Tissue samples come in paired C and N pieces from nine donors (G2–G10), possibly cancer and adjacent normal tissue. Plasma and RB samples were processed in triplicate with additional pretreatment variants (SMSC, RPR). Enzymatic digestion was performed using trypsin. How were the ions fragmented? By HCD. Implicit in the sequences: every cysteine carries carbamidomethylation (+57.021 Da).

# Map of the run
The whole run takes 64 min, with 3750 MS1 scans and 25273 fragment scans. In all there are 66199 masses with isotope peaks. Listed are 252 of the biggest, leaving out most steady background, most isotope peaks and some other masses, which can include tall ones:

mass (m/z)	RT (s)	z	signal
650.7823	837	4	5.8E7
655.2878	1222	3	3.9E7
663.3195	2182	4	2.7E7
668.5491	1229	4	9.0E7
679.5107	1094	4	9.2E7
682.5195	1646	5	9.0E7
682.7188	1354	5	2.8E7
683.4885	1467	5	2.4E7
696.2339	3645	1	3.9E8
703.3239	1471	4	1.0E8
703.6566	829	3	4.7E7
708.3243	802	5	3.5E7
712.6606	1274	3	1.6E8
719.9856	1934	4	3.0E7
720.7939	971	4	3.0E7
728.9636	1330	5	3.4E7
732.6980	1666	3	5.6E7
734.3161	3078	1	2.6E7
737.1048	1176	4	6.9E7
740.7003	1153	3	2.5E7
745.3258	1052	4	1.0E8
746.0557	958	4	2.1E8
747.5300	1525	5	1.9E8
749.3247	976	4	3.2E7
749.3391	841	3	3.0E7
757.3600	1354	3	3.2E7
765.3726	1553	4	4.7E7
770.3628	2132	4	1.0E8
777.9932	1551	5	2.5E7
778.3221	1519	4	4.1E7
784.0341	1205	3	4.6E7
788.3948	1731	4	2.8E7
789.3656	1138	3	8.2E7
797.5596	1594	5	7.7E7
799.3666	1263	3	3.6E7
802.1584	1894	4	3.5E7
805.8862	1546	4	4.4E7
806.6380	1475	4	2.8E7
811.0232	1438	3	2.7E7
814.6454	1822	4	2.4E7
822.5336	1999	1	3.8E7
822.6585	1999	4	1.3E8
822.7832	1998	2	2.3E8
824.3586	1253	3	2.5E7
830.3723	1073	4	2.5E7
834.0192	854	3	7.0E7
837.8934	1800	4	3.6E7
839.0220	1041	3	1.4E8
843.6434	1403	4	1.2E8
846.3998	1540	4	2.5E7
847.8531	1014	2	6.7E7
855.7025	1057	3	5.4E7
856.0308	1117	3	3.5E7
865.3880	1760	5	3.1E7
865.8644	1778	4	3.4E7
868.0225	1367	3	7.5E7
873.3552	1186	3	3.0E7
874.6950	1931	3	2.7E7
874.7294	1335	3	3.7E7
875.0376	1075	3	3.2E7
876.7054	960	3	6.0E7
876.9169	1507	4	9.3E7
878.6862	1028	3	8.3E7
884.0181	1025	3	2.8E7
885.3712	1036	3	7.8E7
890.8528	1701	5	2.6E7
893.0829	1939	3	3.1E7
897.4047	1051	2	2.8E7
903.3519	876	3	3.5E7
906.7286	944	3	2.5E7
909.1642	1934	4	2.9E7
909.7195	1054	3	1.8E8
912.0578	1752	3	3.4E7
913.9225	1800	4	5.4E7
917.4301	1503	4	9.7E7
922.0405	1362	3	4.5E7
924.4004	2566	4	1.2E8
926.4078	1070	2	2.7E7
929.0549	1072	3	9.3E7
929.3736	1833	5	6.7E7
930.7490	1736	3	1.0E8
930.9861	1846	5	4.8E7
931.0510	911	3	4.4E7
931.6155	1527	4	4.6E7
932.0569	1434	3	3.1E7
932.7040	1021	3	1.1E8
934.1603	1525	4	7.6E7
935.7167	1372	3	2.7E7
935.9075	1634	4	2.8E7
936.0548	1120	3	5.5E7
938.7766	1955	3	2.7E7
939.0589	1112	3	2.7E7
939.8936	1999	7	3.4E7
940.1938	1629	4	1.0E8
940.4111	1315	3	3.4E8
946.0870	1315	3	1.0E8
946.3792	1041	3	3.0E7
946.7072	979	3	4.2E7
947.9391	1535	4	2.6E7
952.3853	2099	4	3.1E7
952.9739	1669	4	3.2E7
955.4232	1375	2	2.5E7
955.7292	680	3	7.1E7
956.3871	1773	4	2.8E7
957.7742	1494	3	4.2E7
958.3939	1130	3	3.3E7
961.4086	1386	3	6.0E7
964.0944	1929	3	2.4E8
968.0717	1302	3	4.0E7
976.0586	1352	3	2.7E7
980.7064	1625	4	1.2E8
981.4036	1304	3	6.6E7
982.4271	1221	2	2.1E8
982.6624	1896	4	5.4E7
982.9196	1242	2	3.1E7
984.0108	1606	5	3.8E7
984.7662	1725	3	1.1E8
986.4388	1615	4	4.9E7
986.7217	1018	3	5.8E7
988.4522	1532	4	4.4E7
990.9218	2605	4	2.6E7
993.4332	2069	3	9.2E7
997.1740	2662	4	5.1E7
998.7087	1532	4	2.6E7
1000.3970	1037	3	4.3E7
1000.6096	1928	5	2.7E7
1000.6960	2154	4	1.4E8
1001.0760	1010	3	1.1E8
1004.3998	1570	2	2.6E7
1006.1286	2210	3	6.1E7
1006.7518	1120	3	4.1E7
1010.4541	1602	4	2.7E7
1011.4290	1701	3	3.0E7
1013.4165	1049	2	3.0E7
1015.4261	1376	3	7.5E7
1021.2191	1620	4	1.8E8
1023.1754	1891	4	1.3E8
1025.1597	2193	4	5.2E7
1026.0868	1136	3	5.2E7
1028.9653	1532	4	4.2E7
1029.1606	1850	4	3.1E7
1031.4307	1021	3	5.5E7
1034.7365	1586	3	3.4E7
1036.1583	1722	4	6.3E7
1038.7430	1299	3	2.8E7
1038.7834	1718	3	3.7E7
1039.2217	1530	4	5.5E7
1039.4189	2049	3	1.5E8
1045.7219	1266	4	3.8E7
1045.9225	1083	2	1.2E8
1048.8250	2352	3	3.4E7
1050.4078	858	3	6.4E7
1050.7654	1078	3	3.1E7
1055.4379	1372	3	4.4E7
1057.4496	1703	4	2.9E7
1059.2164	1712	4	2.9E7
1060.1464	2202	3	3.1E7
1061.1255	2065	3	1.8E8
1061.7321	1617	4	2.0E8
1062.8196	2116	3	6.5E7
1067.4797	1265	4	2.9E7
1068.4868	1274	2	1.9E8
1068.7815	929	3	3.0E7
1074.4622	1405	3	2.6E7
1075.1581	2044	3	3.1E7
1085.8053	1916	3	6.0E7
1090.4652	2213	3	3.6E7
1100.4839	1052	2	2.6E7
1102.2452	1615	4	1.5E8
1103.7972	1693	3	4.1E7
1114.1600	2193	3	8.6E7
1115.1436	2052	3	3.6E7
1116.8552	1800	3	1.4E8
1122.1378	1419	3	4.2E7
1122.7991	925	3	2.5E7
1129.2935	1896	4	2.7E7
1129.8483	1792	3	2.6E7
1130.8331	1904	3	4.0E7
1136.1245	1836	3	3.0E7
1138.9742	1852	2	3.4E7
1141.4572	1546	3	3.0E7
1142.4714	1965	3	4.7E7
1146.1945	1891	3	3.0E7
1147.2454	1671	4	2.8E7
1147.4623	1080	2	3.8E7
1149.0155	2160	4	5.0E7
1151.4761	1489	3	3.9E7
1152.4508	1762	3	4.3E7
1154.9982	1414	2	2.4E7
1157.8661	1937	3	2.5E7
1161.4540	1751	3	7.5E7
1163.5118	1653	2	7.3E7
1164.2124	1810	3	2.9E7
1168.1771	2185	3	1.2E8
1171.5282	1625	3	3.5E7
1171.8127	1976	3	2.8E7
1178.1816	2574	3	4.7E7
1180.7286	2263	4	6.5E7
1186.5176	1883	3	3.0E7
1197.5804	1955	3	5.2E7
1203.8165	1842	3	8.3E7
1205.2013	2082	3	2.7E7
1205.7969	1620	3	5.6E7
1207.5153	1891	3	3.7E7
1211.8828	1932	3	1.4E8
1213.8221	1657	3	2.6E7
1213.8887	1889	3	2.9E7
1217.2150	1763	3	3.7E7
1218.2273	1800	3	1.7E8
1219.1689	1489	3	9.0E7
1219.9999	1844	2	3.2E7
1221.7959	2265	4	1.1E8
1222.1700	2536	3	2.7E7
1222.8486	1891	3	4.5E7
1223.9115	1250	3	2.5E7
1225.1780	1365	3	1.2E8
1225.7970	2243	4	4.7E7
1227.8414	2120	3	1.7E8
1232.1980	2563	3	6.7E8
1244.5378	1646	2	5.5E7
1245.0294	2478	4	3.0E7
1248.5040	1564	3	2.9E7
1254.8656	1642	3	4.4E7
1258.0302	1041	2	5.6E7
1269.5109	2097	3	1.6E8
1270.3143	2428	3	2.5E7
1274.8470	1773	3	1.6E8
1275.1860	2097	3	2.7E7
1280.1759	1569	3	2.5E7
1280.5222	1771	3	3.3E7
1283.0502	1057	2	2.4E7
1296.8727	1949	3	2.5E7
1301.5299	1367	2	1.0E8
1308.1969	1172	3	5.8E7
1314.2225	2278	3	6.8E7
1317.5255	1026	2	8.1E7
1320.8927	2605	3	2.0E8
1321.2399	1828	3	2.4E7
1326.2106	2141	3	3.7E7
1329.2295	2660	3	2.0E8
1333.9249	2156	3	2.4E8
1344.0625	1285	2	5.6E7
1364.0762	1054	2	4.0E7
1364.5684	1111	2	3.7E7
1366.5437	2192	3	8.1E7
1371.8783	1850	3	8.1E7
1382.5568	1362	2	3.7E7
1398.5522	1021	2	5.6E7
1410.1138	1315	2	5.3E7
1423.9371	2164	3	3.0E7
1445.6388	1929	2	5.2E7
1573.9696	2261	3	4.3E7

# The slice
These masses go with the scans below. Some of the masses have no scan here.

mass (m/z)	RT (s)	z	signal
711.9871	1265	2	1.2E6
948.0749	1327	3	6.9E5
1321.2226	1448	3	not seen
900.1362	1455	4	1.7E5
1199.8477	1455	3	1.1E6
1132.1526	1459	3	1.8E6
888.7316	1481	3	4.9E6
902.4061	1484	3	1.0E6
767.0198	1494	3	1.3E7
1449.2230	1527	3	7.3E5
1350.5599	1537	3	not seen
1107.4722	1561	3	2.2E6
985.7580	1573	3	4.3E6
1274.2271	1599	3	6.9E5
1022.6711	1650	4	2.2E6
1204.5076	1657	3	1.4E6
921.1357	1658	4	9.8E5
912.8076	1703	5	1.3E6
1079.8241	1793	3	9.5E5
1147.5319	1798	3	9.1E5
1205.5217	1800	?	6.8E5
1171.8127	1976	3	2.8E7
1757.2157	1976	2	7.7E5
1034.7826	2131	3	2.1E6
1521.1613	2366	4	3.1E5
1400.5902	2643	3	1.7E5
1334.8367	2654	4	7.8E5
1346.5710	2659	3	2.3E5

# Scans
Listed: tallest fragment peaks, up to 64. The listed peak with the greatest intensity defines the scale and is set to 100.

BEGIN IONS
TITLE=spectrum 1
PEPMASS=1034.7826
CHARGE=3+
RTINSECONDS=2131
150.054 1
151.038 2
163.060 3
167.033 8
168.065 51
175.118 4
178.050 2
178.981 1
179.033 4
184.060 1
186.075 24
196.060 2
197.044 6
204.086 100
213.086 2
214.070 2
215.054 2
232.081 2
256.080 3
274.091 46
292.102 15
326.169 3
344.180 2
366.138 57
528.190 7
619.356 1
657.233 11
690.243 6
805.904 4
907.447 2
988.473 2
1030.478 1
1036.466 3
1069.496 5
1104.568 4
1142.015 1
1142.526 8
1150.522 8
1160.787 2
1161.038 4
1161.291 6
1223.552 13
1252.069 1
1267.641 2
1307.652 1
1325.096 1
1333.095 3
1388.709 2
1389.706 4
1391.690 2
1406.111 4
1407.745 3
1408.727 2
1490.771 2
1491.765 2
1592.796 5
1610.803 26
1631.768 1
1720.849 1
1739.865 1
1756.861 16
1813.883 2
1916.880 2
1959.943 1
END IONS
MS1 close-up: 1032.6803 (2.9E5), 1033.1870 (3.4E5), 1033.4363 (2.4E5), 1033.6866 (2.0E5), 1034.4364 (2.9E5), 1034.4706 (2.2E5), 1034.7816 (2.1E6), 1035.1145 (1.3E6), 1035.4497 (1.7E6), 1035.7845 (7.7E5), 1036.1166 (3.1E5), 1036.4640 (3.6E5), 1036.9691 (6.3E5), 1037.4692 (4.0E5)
Matched peaks: 175.118: y1 +R, 619.356: y5, 344.180: b3 +ETI, 213.086: b2-H2O, 326.169: b3-H2O, 168.065: ox HexNAc-2H2O, 186.075: ox HexNAc-H2O, 204.086: ox HexNAc, 274.091: ox NeuAc-H2O, 292.102: ox NeuAc, 366.138: ox HexHexNAc, 528.190: ox Hex2HexNAc, 657.233: ox HexHexNAcNeuAc, 805.904: Y1++, 907.447: Y2++, 988.473: Y3++, 1069.496: Y4++, 1150.522: Y5++, 1407.745: Y0, 1610.803: Y1, 1756.861: Y1+Fuc, 1813.883: Y2, 1959.943: Y2+Fuc
Peptide: ETIYPN(HexNAc3Hex4Fuc1NeuAc1)ASLLMR (good, 90%)

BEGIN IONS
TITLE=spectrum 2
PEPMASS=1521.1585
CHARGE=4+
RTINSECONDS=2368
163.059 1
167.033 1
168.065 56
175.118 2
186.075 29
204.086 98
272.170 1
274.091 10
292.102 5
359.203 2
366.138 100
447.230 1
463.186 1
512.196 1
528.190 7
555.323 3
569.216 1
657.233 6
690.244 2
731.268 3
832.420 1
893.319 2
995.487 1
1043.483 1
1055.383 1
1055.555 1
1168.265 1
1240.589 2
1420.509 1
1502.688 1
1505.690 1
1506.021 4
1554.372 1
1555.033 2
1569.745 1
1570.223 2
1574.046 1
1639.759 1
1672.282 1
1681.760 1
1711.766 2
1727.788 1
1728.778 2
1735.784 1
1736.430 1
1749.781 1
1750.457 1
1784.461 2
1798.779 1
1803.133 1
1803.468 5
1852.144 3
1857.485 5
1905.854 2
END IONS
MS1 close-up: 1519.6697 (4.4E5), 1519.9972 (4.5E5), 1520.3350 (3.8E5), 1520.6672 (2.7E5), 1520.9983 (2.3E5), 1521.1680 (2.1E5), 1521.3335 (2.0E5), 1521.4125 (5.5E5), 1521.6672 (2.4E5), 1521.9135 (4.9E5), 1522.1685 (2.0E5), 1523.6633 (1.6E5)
Matched peaks: 175.118: y1 +R, 447.230: y4 +NSA, 832.420: y8, 995.487: y9 +Y, 1240.589: y12 +SSA, 1502.688: y14 +FD, 1639.759: y15 +H, 463.186: b4, 1749.781: y16-H2O, 1043.483: b10-H2O, 168.065: ox HexNAc-2H2O, 186.075: ox HexNAc-H2O, 204.086: ox HexNAc, 366.138: ox HexHexNAc, 512.196: ox HexHexNAcFuc, 528.190: ox Hex2HexNAc, 1505.690: Y1+++, 1554.372: Y1+Fuc+++, 1506.021: Y1+++ iso1
Peptide: TTMEVQQATAPMANNLTNWSQNLQHFDSSAYNTAVNSAR plus an N-glycan near 1769 Da; its composition is open, taking the precursor as the M+1 isotope peak (good, 90%)

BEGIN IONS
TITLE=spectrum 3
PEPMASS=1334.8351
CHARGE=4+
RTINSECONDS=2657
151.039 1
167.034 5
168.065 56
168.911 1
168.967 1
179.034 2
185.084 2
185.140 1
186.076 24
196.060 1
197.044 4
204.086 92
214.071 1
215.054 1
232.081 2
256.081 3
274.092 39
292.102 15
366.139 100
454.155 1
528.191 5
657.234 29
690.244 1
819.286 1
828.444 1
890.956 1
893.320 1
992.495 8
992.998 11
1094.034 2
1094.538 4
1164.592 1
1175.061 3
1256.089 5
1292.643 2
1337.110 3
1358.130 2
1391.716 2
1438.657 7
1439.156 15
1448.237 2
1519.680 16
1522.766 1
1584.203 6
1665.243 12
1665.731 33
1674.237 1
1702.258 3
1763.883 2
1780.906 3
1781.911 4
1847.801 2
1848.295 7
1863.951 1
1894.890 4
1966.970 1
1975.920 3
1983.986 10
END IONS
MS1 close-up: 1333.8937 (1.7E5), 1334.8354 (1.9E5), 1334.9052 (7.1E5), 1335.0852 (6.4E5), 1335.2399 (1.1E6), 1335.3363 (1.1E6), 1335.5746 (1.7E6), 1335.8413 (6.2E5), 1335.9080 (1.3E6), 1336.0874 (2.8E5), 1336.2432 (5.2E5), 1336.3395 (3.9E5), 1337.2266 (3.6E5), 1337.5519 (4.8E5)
Matched peaks: none
Peptide: no confident match

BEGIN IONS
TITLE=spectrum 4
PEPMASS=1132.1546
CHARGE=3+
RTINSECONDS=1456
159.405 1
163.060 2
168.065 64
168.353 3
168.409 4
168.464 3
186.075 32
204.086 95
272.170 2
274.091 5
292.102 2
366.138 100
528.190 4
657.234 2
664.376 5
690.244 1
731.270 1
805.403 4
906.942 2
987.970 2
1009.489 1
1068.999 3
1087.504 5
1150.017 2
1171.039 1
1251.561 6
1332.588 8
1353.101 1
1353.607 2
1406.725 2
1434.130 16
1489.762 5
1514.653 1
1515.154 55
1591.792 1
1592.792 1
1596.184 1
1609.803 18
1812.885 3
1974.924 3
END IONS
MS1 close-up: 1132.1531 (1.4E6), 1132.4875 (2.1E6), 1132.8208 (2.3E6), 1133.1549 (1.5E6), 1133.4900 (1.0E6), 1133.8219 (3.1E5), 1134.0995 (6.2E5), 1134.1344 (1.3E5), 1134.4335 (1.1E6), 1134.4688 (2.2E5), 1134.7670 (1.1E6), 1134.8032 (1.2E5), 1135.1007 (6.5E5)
Matched peaks: 272.170: y2 +PR, 664.376: y5 +TYK, 1009.489: y8 +TED, 168.065: ox HexNAc-2H2O, 186.075: ox HexNAc-H2O, 204.086: ox HexNAc, 366.138: ox HexHexNAc, 528.190: ox Hex2HexNAc, 805.403: Y1++, 906.942: Y2++, 987.970: Y3++, 1068.999: Y4++, 1150.017: Y5++, 1406.725: Y0, 1609.803: Y1, 1812.885: Y2, 1974.924: Y3
Peptide: GLNLTEDTYKPR, glycosylated (about 1988 Da of glycan, composition uncertain) (good, 90%)

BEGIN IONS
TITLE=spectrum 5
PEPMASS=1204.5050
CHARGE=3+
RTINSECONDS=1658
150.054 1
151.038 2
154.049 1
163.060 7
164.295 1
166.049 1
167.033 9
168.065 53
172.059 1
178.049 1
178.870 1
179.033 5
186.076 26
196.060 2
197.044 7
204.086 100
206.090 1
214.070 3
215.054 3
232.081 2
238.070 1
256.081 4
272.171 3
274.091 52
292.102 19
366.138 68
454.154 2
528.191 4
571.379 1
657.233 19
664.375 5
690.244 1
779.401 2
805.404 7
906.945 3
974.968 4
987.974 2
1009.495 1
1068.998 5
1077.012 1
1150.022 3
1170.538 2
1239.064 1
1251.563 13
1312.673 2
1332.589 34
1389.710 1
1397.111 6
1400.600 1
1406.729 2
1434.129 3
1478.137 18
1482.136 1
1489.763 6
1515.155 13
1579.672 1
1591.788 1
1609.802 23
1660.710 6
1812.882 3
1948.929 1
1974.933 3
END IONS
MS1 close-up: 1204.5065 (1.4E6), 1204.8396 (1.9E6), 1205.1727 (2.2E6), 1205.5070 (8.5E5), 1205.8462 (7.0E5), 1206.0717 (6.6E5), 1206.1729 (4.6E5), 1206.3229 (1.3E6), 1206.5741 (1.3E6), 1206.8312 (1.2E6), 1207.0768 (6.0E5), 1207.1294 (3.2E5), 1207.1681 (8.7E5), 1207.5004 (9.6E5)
Matched peaks: 272.171: y2 +PR, 664.375: y5 +TYK, 779.401: y6 +D, 1009.495: y8 +TE, 168.065: ox HexNAc-2H2O, 186.076: ox HexNAc-H2O, 204.086: ox HexNAc, 274.091: ox NeuAc-H2O, 292.102: ox NeuAc, 366.138: ox HexHexNAc, 528.191: ox Hex2HexNAc, 657.233: ox HexHexNAcNeuAc, 805.404: Y1++, 906.945: Y2++, 987.974: Y3++, 1068.998: Y4++, 1150.022: Y5++, 1406.729: Y0, 1609.802: Y1, 1812.882: Y2, 1974.933: Y3
Peptide: GLN(HexNAc4Hex5NeuAc2)LTEDTYKPR (good, 90%)

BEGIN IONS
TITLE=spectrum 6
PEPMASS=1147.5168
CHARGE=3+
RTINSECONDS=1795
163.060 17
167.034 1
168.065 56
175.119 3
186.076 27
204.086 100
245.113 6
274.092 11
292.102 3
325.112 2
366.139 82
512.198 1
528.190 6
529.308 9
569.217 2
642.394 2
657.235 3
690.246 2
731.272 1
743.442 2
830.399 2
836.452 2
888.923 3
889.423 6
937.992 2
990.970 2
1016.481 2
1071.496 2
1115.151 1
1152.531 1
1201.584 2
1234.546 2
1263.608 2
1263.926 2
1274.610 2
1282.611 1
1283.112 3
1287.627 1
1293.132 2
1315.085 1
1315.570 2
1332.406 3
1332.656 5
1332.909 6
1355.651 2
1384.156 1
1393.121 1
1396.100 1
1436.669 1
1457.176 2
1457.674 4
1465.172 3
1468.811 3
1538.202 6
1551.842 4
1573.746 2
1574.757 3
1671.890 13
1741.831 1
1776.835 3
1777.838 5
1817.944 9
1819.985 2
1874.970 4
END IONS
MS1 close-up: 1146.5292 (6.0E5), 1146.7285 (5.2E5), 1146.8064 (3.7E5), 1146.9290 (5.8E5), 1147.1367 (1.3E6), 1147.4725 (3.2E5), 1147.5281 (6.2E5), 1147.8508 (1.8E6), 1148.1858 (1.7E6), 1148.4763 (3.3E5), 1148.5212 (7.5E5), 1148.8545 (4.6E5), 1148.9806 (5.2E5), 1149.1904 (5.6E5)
Matched peaks: 175.119: y1 +R, 529.308: y5, 642.394: y6 +L, 743.442: y7 +T, 168.065: ox HexNAc-2H2O, 186.076: ox HexNAc-H2O, 204.086: ox HexNAc, 366.139: ox HexHexNAc, 512.198: ox HexHexNAcFuc, 528.190: ox Hex2HexNAc, 836.452: Y1++, 937.992: Y2++, 1468.811: Y0, 1671.890: Y1, 1817.944: Y1+Fuc, 1874.970: Y2
Peptide: VEAAQNLTLPGSLR carrying about 1972 Da of N-glycan of unsettled composition (good, 90%)

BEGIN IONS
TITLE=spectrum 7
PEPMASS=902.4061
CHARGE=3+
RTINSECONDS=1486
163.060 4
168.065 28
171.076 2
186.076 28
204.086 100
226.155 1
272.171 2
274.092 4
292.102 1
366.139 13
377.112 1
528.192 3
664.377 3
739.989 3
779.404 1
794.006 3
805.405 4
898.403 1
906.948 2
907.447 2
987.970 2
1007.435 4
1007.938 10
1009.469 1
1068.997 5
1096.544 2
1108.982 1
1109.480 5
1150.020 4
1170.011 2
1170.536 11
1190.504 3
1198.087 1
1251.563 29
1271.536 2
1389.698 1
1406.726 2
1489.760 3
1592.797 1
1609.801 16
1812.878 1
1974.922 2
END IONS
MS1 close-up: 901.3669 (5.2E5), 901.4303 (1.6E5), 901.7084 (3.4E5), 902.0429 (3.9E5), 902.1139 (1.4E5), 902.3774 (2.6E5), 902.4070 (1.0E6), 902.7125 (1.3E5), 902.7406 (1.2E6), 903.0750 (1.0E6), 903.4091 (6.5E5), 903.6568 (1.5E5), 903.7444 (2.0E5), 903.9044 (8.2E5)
Matched peaks: 272.171: y2 +PR, 664.377: y5 +TYK, 779.404: y6 +D, 168.065: ox HexNAc-2H2O, 186.076: ox HexNAc-H2O, 204.086: ox HexNAc, 366.139: ox HexHexNAc, 528.192: ox Hex2HexNAc, 805.405: Y1++, 906.948: Y2++, 987.970: Y3++, 1068.997: Y4++, 1150.020: Y5++, 1406.726: Y0, 1609.801: Y1, 1812.878: Y2, 1974.922: Y3, 226.155: int(KP), 907.447: Y2++ iso1
Peptide: GLNLTEDTYKPR carrying about 1298 Da of N-glycan of unsettled composition (good, 90%)

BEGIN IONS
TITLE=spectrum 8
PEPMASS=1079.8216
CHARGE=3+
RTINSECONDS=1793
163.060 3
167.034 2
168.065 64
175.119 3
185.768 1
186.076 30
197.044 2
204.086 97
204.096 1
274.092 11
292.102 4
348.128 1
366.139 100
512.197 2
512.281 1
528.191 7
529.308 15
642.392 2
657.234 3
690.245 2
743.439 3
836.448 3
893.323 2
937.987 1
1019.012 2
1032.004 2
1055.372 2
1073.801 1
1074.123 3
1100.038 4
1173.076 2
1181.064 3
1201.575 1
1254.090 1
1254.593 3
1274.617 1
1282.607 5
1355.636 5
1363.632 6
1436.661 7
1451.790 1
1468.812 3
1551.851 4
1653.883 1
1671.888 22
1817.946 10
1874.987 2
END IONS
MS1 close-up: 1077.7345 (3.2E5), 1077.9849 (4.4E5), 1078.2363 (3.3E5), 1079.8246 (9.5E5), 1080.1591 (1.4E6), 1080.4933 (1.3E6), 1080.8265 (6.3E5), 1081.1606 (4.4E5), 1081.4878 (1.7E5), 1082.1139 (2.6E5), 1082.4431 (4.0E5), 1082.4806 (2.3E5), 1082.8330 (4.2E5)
Matched peaks: 175.119: y1 +R, 529.308: y5, 642.392: y6 +L, 743.439: y7 +T, 512.281: y5-NH3, 168.065: ox HexNAc-2H2O, 186.076: ox HexNAc-H2O, 204.086: ox HexNAc, 366.139: ox HexHexNAc, 512.197: ox HexHexNAcFuc, 528.191: ox Hex2HexNAc, 836.448: Y1++, 937.987: Y2++, 1019.012: Y3++, 1100.038: Y4++, 1181.064: Y5++, 1468.812: Y0, 1671.888: Y1, 1817.946: Y1+Fuc, 1874.987: Y2
Peptide: VEAAQNLTLPGSLR, glycosylated (about 1769 Da of glycan, composition uncertain) (good, 90%)

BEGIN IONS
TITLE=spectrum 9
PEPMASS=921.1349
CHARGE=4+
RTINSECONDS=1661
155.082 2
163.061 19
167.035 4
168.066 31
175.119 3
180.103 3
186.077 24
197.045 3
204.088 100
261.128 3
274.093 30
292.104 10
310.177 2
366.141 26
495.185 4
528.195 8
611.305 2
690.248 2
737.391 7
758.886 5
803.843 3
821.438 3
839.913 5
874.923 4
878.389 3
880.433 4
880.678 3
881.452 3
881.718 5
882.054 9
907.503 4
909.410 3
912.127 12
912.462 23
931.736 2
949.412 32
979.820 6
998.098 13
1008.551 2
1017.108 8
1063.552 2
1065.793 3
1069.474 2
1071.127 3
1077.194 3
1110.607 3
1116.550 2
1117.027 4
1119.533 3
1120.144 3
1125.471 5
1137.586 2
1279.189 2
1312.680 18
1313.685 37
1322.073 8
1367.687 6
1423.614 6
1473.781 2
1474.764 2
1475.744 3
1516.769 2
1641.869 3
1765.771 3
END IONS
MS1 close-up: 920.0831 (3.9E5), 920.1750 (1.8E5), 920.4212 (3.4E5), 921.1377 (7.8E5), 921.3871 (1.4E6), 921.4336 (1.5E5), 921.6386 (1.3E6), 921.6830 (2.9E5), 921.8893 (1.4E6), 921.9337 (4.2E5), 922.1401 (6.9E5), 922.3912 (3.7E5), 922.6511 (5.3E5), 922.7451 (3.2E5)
Matched peaks: none
Peptide: not identified

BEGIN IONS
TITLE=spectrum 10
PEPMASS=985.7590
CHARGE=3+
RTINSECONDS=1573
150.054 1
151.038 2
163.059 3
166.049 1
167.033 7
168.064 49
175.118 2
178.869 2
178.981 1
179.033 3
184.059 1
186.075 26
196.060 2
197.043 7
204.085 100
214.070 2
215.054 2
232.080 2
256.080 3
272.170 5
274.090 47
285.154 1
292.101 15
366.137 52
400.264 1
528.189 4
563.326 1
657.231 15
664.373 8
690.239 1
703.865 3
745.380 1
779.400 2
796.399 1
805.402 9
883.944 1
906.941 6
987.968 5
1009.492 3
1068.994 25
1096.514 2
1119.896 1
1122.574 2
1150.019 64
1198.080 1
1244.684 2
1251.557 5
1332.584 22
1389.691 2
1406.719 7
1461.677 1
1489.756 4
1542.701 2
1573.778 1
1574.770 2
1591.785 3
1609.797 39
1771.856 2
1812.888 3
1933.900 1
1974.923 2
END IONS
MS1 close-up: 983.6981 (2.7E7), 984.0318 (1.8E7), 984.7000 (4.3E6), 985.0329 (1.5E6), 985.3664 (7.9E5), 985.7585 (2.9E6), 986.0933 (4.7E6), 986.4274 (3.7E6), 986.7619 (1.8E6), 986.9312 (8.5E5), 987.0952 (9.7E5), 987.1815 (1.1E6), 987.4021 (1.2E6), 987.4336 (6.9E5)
Matched peaks: 175.118: y1 +R, 272.170: y2 +P, 400.264: y3 +K, 563.326: y4 +Y, 664.373: y5 +T, 779.400: y6 +D, 1009.492: y8 +TE, 1122.574: y9 +L, 285.154: b3 +GLN, 168.064: ox HexNAc-2H2O, 186.075: ox HexNAc-H2O, 204.085: ox HexNAc, 274.090: ox NeuAc-H2O, 292.101: ox NeuAc, 366.137: ox HexHexNAc, 528.189: ox Hex2HexNAc, 657.231: ox HexHexNAcNeuAc, 703.865: Y0++, 805.402: Y1++, 906.941: Y2++, 987.968: Y3++, 1068.994: Y4++, 1150.019: Y5++, 1406.719: Y0, 1609.797: Y1, 1812.888: Y2, 1974.923: Y3
Peptide: GLN(HexNAc3Hex4NeuAc1)LTEDTYKPR (good, 90%)

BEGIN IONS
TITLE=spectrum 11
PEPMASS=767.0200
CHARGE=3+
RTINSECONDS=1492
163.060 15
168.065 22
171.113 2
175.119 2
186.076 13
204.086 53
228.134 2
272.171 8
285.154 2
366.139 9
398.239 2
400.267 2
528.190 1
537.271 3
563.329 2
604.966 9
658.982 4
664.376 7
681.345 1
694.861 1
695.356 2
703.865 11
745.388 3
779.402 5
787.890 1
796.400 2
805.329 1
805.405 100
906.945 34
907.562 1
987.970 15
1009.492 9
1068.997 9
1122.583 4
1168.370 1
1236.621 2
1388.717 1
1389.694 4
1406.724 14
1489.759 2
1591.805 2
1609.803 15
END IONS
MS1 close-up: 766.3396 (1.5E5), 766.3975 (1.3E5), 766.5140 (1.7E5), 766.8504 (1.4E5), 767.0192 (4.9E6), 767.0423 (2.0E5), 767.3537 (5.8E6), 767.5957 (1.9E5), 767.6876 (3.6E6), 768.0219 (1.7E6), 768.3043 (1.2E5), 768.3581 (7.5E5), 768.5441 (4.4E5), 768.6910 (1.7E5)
Matched peaks: 175.119: y1 +R, 272.171: y2 +P, 400.267: y3 +K, 563.329: y4 +Y, 664.376: y5 +T, 779.402: y6 +D, 1009.492: y8 +TE, 1122.583: y9 +L, 1236.621: y10 +N, 171.113: b2 +GL, 285.154: b3 +N, 398.239: b4 +L, 168.065: ox HexNAc-2H2O, 186.076: ox HexNAc-H2O, 204.086: ox HexNAc, 366.139: ox HexHexNAc, 528.190: ox Hex2HexNAc, 537.271: Y1+++, 604.966: Y2+++, 658.982: Y3+++, 703.865: Y0++, 805.405: Y1++, 906.945: Y2++, 987.970: Y3++, 1068.997: Y4++, 1406.724: Y0, 1609.803: Y1, 228.134: int(LN)
Peptide: GLN(HexNAc2Hex3)LTEDTYKPR (good, 90%)

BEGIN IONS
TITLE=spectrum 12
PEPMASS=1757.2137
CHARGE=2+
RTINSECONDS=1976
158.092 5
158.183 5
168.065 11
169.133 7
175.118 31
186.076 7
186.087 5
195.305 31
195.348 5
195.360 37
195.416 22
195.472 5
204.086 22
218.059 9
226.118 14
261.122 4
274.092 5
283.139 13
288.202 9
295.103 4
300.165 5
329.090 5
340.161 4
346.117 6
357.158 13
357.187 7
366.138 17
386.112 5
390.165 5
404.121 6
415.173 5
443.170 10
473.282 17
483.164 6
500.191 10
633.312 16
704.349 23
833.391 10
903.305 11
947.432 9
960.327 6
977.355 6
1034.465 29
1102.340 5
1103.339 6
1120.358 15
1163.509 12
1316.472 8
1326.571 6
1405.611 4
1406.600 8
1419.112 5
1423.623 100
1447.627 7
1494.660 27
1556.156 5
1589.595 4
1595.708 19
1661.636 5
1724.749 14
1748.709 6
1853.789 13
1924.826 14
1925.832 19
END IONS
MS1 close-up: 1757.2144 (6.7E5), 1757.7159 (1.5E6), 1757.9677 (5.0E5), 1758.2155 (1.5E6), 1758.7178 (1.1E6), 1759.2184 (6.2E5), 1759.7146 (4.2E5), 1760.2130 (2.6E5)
Matched peaks: 175.118: y1 +R, 288.202: y2 +L, 473.282: y4 +GQ, 633.312: y5 +C, 704.349: y6 +A, 833.391: y7 +E, 947.432: y8 +N, 1034.465: y9 +S, 1163.509: y10 +E, 1326.571: y11 +Y, 1423.623: y12 +P, 1494.660: y13 +A, 1595.708: y14 +T, 1724.749: y15 +E, 1853.789: y16 +E, 1924.826: y17 +A, 218.059: b2 +GC, 404.121: b4 +GE, 903.305: b9, 960.327: b10 +G, 1120.358: b11 +C, 1316.472: b13 +PV, 1589.595: b15 +CL, 158.092: y1-NH3, 1405.611: y12-H2O, 1406.600: y12-NH3, 386.112: b4-H2O, 1102.340: b11-H2O, 1103.339: b11-NH3, 1748.709: parent-NH3++, 186.087: int(QG), 226.118: int(PQ), 261.122: int(PY), 283.139: int(GPQ), 340.161: int(GPQG), 346.117: int(QGC), 357.158: int(CPV), 390.165: int(PYE), 443.170: int(CGPQ), 1925.832: y17 iso1
Peptide: GCGEGCGPQGCPVCLAEETAPYESNEACGQLR (firm, 99%)

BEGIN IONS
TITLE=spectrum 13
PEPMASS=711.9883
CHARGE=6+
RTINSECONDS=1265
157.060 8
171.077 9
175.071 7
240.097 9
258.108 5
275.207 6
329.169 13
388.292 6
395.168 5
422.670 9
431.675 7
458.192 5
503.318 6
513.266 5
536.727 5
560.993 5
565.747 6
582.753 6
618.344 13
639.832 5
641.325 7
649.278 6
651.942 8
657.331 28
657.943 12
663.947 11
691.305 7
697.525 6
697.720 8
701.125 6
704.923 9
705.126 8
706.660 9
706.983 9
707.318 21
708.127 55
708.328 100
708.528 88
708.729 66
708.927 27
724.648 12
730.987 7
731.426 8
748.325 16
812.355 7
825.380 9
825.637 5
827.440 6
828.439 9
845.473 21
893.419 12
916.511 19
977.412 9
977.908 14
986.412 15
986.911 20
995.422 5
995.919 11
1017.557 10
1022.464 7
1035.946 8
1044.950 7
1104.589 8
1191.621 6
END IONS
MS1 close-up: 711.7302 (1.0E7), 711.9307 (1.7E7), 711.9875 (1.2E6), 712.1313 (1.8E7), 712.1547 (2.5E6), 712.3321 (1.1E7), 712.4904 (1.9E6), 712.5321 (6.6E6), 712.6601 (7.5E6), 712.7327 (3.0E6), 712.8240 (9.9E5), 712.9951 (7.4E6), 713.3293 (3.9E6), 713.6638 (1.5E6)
Matched peaks: none
Peptide: no peptide assigned
Some peaks fit a peptide that may have been co-isolated: EQHQHSDLDSNQTHSSGTVTSSSSTANIDDLKK (5+, m/z 711.73): 258.108: b2, 275.207: y2, 388.292: y3, 395.168: b3, 503.318: y4, 618.344: y5, 731.426: y6, 845.473: y7, 916.511: y8, 1017.557: y9, 1104.589: y10, 1191.621: y11

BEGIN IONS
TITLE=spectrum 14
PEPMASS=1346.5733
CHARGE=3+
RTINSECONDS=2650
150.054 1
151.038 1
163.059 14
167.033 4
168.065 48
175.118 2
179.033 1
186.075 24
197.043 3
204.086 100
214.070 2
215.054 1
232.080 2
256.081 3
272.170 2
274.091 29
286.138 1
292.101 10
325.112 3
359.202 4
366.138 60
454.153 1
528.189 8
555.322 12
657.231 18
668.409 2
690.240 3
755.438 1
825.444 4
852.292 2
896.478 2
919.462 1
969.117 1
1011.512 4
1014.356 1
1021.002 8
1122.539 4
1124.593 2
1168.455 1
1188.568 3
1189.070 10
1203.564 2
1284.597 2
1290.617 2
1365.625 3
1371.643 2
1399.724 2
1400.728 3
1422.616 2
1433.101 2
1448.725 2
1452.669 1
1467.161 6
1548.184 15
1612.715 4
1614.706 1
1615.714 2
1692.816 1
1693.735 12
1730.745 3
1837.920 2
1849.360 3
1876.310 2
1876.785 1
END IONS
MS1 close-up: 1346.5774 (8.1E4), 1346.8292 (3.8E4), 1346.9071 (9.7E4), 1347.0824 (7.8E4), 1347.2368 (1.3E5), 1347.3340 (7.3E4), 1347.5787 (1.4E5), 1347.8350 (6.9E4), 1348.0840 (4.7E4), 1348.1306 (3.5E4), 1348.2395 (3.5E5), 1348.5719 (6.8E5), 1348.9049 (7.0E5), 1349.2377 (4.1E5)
Matched peaks: none
Peptide: no reliable match

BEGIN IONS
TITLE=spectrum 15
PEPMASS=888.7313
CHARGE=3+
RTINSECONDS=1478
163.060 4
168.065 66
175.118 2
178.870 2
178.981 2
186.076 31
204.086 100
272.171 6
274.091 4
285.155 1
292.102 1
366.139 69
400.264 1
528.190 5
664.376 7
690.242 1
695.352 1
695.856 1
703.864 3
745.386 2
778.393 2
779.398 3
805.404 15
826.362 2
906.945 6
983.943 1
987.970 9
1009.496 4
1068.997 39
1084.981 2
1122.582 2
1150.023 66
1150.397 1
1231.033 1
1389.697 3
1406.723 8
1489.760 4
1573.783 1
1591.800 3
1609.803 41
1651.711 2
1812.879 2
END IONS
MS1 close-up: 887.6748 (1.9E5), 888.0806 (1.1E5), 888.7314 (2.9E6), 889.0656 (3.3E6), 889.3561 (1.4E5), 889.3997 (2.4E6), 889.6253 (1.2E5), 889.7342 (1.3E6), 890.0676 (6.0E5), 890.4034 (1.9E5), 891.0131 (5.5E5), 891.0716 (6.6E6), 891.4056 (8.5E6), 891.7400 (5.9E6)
Matched peaks: 175.118: y1 +R, 272.171: y2 +P, 400.264: y3 +K, 664.376: y5 +TY, 779.398: y6 +D, 1009.496: y8 +TE, 1122.582: y9 +L, 285.155: b3 +GLN, 168.065: ox HexNAc-2H2O, 186.076: ox HexNAc-H2O, 204.086: ox HexNAc, 366.139: ox HexHexNAc, 528.190: ox Hex2HexNAc, 703.864: Y0++, 805.404: Y1++, 906.945: Y2++, 987.970: Y3++, 1068.997: Y4++, 1150.023: Y5++, 1406.723: Y0, 1609.803: Y1, 1812.879: Y2
Peptide: GLNLTEDTYKPR with an N-glycan of about 1257 Da, composition not settled (good, 90%)

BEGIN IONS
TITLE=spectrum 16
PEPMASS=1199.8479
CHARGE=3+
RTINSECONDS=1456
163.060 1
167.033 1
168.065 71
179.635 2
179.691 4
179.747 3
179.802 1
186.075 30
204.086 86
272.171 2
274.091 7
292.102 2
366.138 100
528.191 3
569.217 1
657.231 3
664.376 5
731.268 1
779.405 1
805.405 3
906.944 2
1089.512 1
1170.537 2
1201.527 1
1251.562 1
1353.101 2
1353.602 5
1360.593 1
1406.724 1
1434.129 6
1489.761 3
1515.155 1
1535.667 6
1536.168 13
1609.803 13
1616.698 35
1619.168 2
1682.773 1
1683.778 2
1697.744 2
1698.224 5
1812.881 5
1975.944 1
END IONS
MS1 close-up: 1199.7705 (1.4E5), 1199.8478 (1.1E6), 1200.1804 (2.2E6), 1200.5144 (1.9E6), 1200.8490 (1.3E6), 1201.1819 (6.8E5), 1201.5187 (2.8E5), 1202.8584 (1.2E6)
Matched peaks: 272.171: y2 +PR, 664.376: y5 +TYK, 779.405: y6 +D, 168.065: ox HexNAc-2H2O, 186.075: ox HexNAc-H2O, 204.086: ox HexNAc, 366.138: ox HexHexNAc, 528.191: ox Hex2HexNAc, 805.405: Y1++, 906.944: Y2++, 1406.724: Y0, 1609.803: Y1, 1812.881: Y2
Peptide: GLNLTEDTYKPR, glycosylated (about 2191 Da of glycan, composition uncertain) (good, 90%)

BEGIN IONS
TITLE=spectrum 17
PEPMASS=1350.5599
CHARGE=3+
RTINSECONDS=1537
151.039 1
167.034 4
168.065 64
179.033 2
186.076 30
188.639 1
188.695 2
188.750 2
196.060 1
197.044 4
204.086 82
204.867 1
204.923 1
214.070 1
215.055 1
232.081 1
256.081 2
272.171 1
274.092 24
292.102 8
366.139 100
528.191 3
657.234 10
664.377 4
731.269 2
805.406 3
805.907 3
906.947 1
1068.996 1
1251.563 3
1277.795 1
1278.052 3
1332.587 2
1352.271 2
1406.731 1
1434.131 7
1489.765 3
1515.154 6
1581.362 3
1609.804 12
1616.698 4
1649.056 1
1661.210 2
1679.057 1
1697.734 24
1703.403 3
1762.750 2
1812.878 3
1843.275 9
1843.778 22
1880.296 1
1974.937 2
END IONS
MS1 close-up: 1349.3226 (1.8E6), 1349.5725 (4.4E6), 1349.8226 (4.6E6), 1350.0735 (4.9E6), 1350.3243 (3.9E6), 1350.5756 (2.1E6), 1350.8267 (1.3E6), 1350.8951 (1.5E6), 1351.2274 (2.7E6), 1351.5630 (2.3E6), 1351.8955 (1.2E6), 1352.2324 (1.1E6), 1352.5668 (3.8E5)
Matched peaks: none
Peptide: no peptide assigned

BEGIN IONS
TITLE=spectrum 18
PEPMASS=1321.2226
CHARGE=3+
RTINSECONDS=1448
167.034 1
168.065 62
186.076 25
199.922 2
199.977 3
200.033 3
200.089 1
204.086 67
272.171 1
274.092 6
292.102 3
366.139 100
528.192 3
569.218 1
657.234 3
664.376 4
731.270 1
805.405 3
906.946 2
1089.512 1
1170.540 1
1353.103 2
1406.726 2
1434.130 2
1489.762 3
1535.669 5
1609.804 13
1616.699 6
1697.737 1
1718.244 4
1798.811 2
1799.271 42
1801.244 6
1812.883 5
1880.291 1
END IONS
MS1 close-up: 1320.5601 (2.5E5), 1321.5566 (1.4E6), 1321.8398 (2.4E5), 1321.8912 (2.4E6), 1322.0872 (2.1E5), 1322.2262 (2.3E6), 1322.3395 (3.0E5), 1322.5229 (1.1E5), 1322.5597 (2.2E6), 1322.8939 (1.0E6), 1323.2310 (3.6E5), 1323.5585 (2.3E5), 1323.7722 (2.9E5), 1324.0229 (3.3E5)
Matched peaks: none
Peptide: unknown

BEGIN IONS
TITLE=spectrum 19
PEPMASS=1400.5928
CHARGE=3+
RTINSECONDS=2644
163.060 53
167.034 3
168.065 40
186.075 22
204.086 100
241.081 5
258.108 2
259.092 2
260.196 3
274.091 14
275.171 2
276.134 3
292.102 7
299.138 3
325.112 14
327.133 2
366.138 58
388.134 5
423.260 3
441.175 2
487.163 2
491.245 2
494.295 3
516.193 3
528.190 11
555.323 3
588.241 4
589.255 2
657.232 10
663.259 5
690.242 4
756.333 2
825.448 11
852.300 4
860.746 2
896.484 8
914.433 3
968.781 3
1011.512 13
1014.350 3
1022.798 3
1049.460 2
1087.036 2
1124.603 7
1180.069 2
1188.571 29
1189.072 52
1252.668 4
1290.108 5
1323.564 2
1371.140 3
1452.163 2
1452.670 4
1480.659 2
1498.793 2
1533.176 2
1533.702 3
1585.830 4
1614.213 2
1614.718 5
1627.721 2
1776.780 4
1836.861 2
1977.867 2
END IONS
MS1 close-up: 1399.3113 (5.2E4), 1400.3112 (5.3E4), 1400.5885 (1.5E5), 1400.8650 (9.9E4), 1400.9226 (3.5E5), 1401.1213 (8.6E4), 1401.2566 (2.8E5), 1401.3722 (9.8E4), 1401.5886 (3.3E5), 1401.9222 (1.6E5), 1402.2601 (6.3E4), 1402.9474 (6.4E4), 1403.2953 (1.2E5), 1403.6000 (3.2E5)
Matched peaks: 260.196: y2 +LK, 423.260: y3 +Y, 494.295: y4 +A, 825.448: y7 +PSF, 896.484: y8 +A, 1011.512: y9 +D, 1124.603: y10 +I, 1252.668: y11 +Q, 1498.793: y13 +VF, 1585.830: y14 +S, 327.133: b2 +YY, 441.175: b3 +N, 588.241: b4 +F, 1049.460: b8, 756.333: b6-H2O, 299.138: a2, 168.065: ox HexNAc-2H2O, 186.075: ox HexNAc-H2O, 204.086: ox HexNAc, 366.138: ox HexHexNAc, 528.190: ox Hex2HexNAc, 914.433: Y3+++, 1087.036: Y0++, 1188.571: Y1++, 1290.108: Y2++, 1371.140: Y3++, 1452.163: Y4++, 1533.176: Y5++, 276.134: int(FQ), 1189.072: Y1++ iso1, 1452.670: Y4++ iso1
Peptide: YYNFSVFQIDAPSFAYLK carrying about 2027 Da of N-glycan of unsettled composition (good, 90%)

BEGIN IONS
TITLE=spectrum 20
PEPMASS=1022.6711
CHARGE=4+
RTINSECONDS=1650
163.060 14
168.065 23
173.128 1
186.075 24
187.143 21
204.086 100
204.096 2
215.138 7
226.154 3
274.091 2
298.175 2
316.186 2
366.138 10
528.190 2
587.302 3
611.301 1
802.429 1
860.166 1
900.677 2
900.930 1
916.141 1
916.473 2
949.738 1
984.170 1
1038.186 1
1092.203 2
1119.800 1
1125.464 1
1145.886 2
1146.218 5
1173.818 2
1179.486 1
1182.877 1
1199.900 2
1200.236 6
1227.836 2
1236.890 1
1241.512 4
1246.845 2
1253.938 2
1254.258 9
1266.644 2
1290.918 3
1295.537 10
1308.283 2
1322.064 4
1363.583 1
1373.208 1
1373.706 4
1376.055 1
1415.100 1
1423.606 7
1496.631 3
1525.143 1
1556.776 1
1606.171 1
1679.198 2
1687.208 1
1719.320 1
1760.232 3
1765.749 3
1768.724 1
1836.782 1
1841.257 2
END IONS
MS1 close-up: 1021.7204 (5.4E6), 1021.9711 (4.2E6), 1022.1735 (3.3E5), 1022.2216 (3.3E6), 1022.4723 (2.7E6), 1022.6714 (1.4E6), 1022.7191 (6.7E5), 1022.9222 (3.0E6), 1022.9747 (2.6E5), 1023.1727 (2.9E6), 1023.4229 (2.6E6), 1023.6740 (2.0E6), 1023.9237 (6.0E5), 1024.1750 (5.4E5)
Matched peaks: none
Peptide: no confident match

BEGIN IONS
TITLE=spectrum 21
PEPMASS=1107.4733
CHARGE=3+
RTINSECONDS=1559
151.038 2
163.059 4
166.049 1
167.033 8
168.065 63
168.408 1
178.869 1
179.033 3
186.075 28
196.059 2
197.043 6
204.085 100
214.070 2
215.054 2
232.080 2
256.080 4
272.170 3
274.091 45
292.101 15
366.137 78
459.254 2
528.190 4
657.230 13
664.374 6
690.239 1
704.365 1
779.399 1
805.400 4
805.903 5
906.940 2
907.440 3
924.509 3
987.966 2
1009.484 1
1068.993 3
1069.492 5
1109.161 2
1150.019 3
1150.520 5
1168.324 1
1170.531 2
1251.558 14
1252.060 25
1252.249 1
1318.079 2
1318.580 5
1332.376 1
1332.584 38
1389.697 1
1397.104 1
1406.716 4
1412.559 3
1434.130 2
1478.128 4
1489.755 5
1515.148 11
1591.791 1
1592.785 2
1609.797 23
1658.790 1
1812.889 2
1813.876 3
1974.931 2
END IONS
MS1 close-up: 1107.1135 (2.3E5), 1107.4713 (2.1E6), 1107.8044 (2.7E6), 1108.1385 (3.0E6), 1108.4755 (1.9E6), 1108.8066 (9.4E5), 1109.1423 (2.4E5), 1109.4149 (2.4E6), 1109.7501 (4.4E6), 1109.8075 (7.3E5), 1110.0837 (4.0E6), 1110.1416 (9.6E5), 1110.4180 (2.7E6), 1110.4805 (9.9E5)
Matched peaks: 272.170: y2 +PR, 664.374: y5 +TYK, 779.399: y6 +D, 1009.484: y8 +TE, 168.065: ox HexNAc-2H2O, 186.075: ox HexNAc-H2O, 204.085: ox HexNAc, 274.091: ox NeuAc-H2O, 292.101: ox NeuAc, 366.137: ox HexHexNAc, 528.190: ox Hex2HexNAc, 657.230: ox HexHexNAcNeuAc, 805.400: Y1++, 906.940: Y2++, 987.966: Y3++, 1068.993: Y4++, 1150.019: Y5++, 1406.716: Y0, 1609.797: Y1, 1812.889: Y2, 1974.931: Y3, 805.903: Y1++ iso1, 907.440: Y2++ iso1, 1069.492: Y4++ iso1, 1150.520: Y5++ iso1
Peptide: GLN(HexNAc4Hex5NeuAc1)LTEDTYKPR (good, 90%)

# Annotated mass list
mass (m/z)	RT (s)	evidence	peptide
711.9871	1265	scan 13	unassigned
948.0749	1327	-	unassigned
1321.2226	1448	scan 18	unassigned
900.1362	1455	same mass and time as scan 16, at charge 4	GLNLTEDTYKPR, glycosylated (about 2191 Da of glycan, composition uncertain)
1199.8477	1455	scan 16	GLNLTEDTYKPR, glycosylated (about 2191 Da of glycan, composition uncertain)
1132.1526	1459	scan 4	GLNLTEDTYKPR, glycosylated (about 1988 Da of glycan, composition uncertain)
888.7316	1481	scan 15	GLNLTEDTYKPR plus an N-glycan near 1257 Da; its composition is open
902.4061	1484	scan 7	GLNLTEDTYKPR plus an N-glycan near 1298 Da; its composition is open
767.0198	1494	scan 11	GLN(HexNAc2Hex3)LTEDTYKPR
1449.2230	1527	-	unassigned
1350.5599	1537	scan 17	unassigned
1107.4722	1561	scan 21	GLN(HexNAc4Hex5NeuAc1)LTEDTYKPR
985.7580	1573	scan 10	GLN(HexNAc3Hex4NeuAc1)LTEDTYKPR
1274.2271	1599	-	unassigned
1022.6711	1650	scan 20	unassigned
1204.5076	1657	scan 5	GLN(HexNAc4Hex5NeuAc2)LTEDTYKPR
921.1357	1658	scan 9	unassigned
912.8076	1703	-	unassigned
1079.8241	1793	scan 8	VEAAQNLTLPGSLR, glycosylated (about 1769 Da of glycan, composition uncertain)
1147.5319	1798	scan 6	VEAAQNLTLPGSLR plus an N-glycan near 1972 Da; its composition is open
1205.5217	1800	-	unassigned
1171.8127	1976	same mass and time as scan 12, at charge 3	GCGEGCGPQGCPVCLAEETAPYESNEACGQLR
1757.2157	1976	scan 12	GCGEGCGPQGCPVCLAEETAPYESNEACGQLR
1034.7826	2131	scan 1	ETIYPN(HexNAc3Hex4Fuc1NeuAc1)ASLLMR
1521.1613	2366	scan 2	TTMEVQQATAPMANNLTNWSQNLQHFDSSAYNTAVNSAR carrying about 1769 Da of N-glycan of unsettled composition, taking the precursor as the M+1 isotope peak
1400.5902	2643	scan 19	YYNFSVFQIDAPSFAYLK plus an N-glycan near 2027 Da; its composition is open
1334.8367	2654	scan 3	unassigned
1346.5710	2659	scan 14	unassigned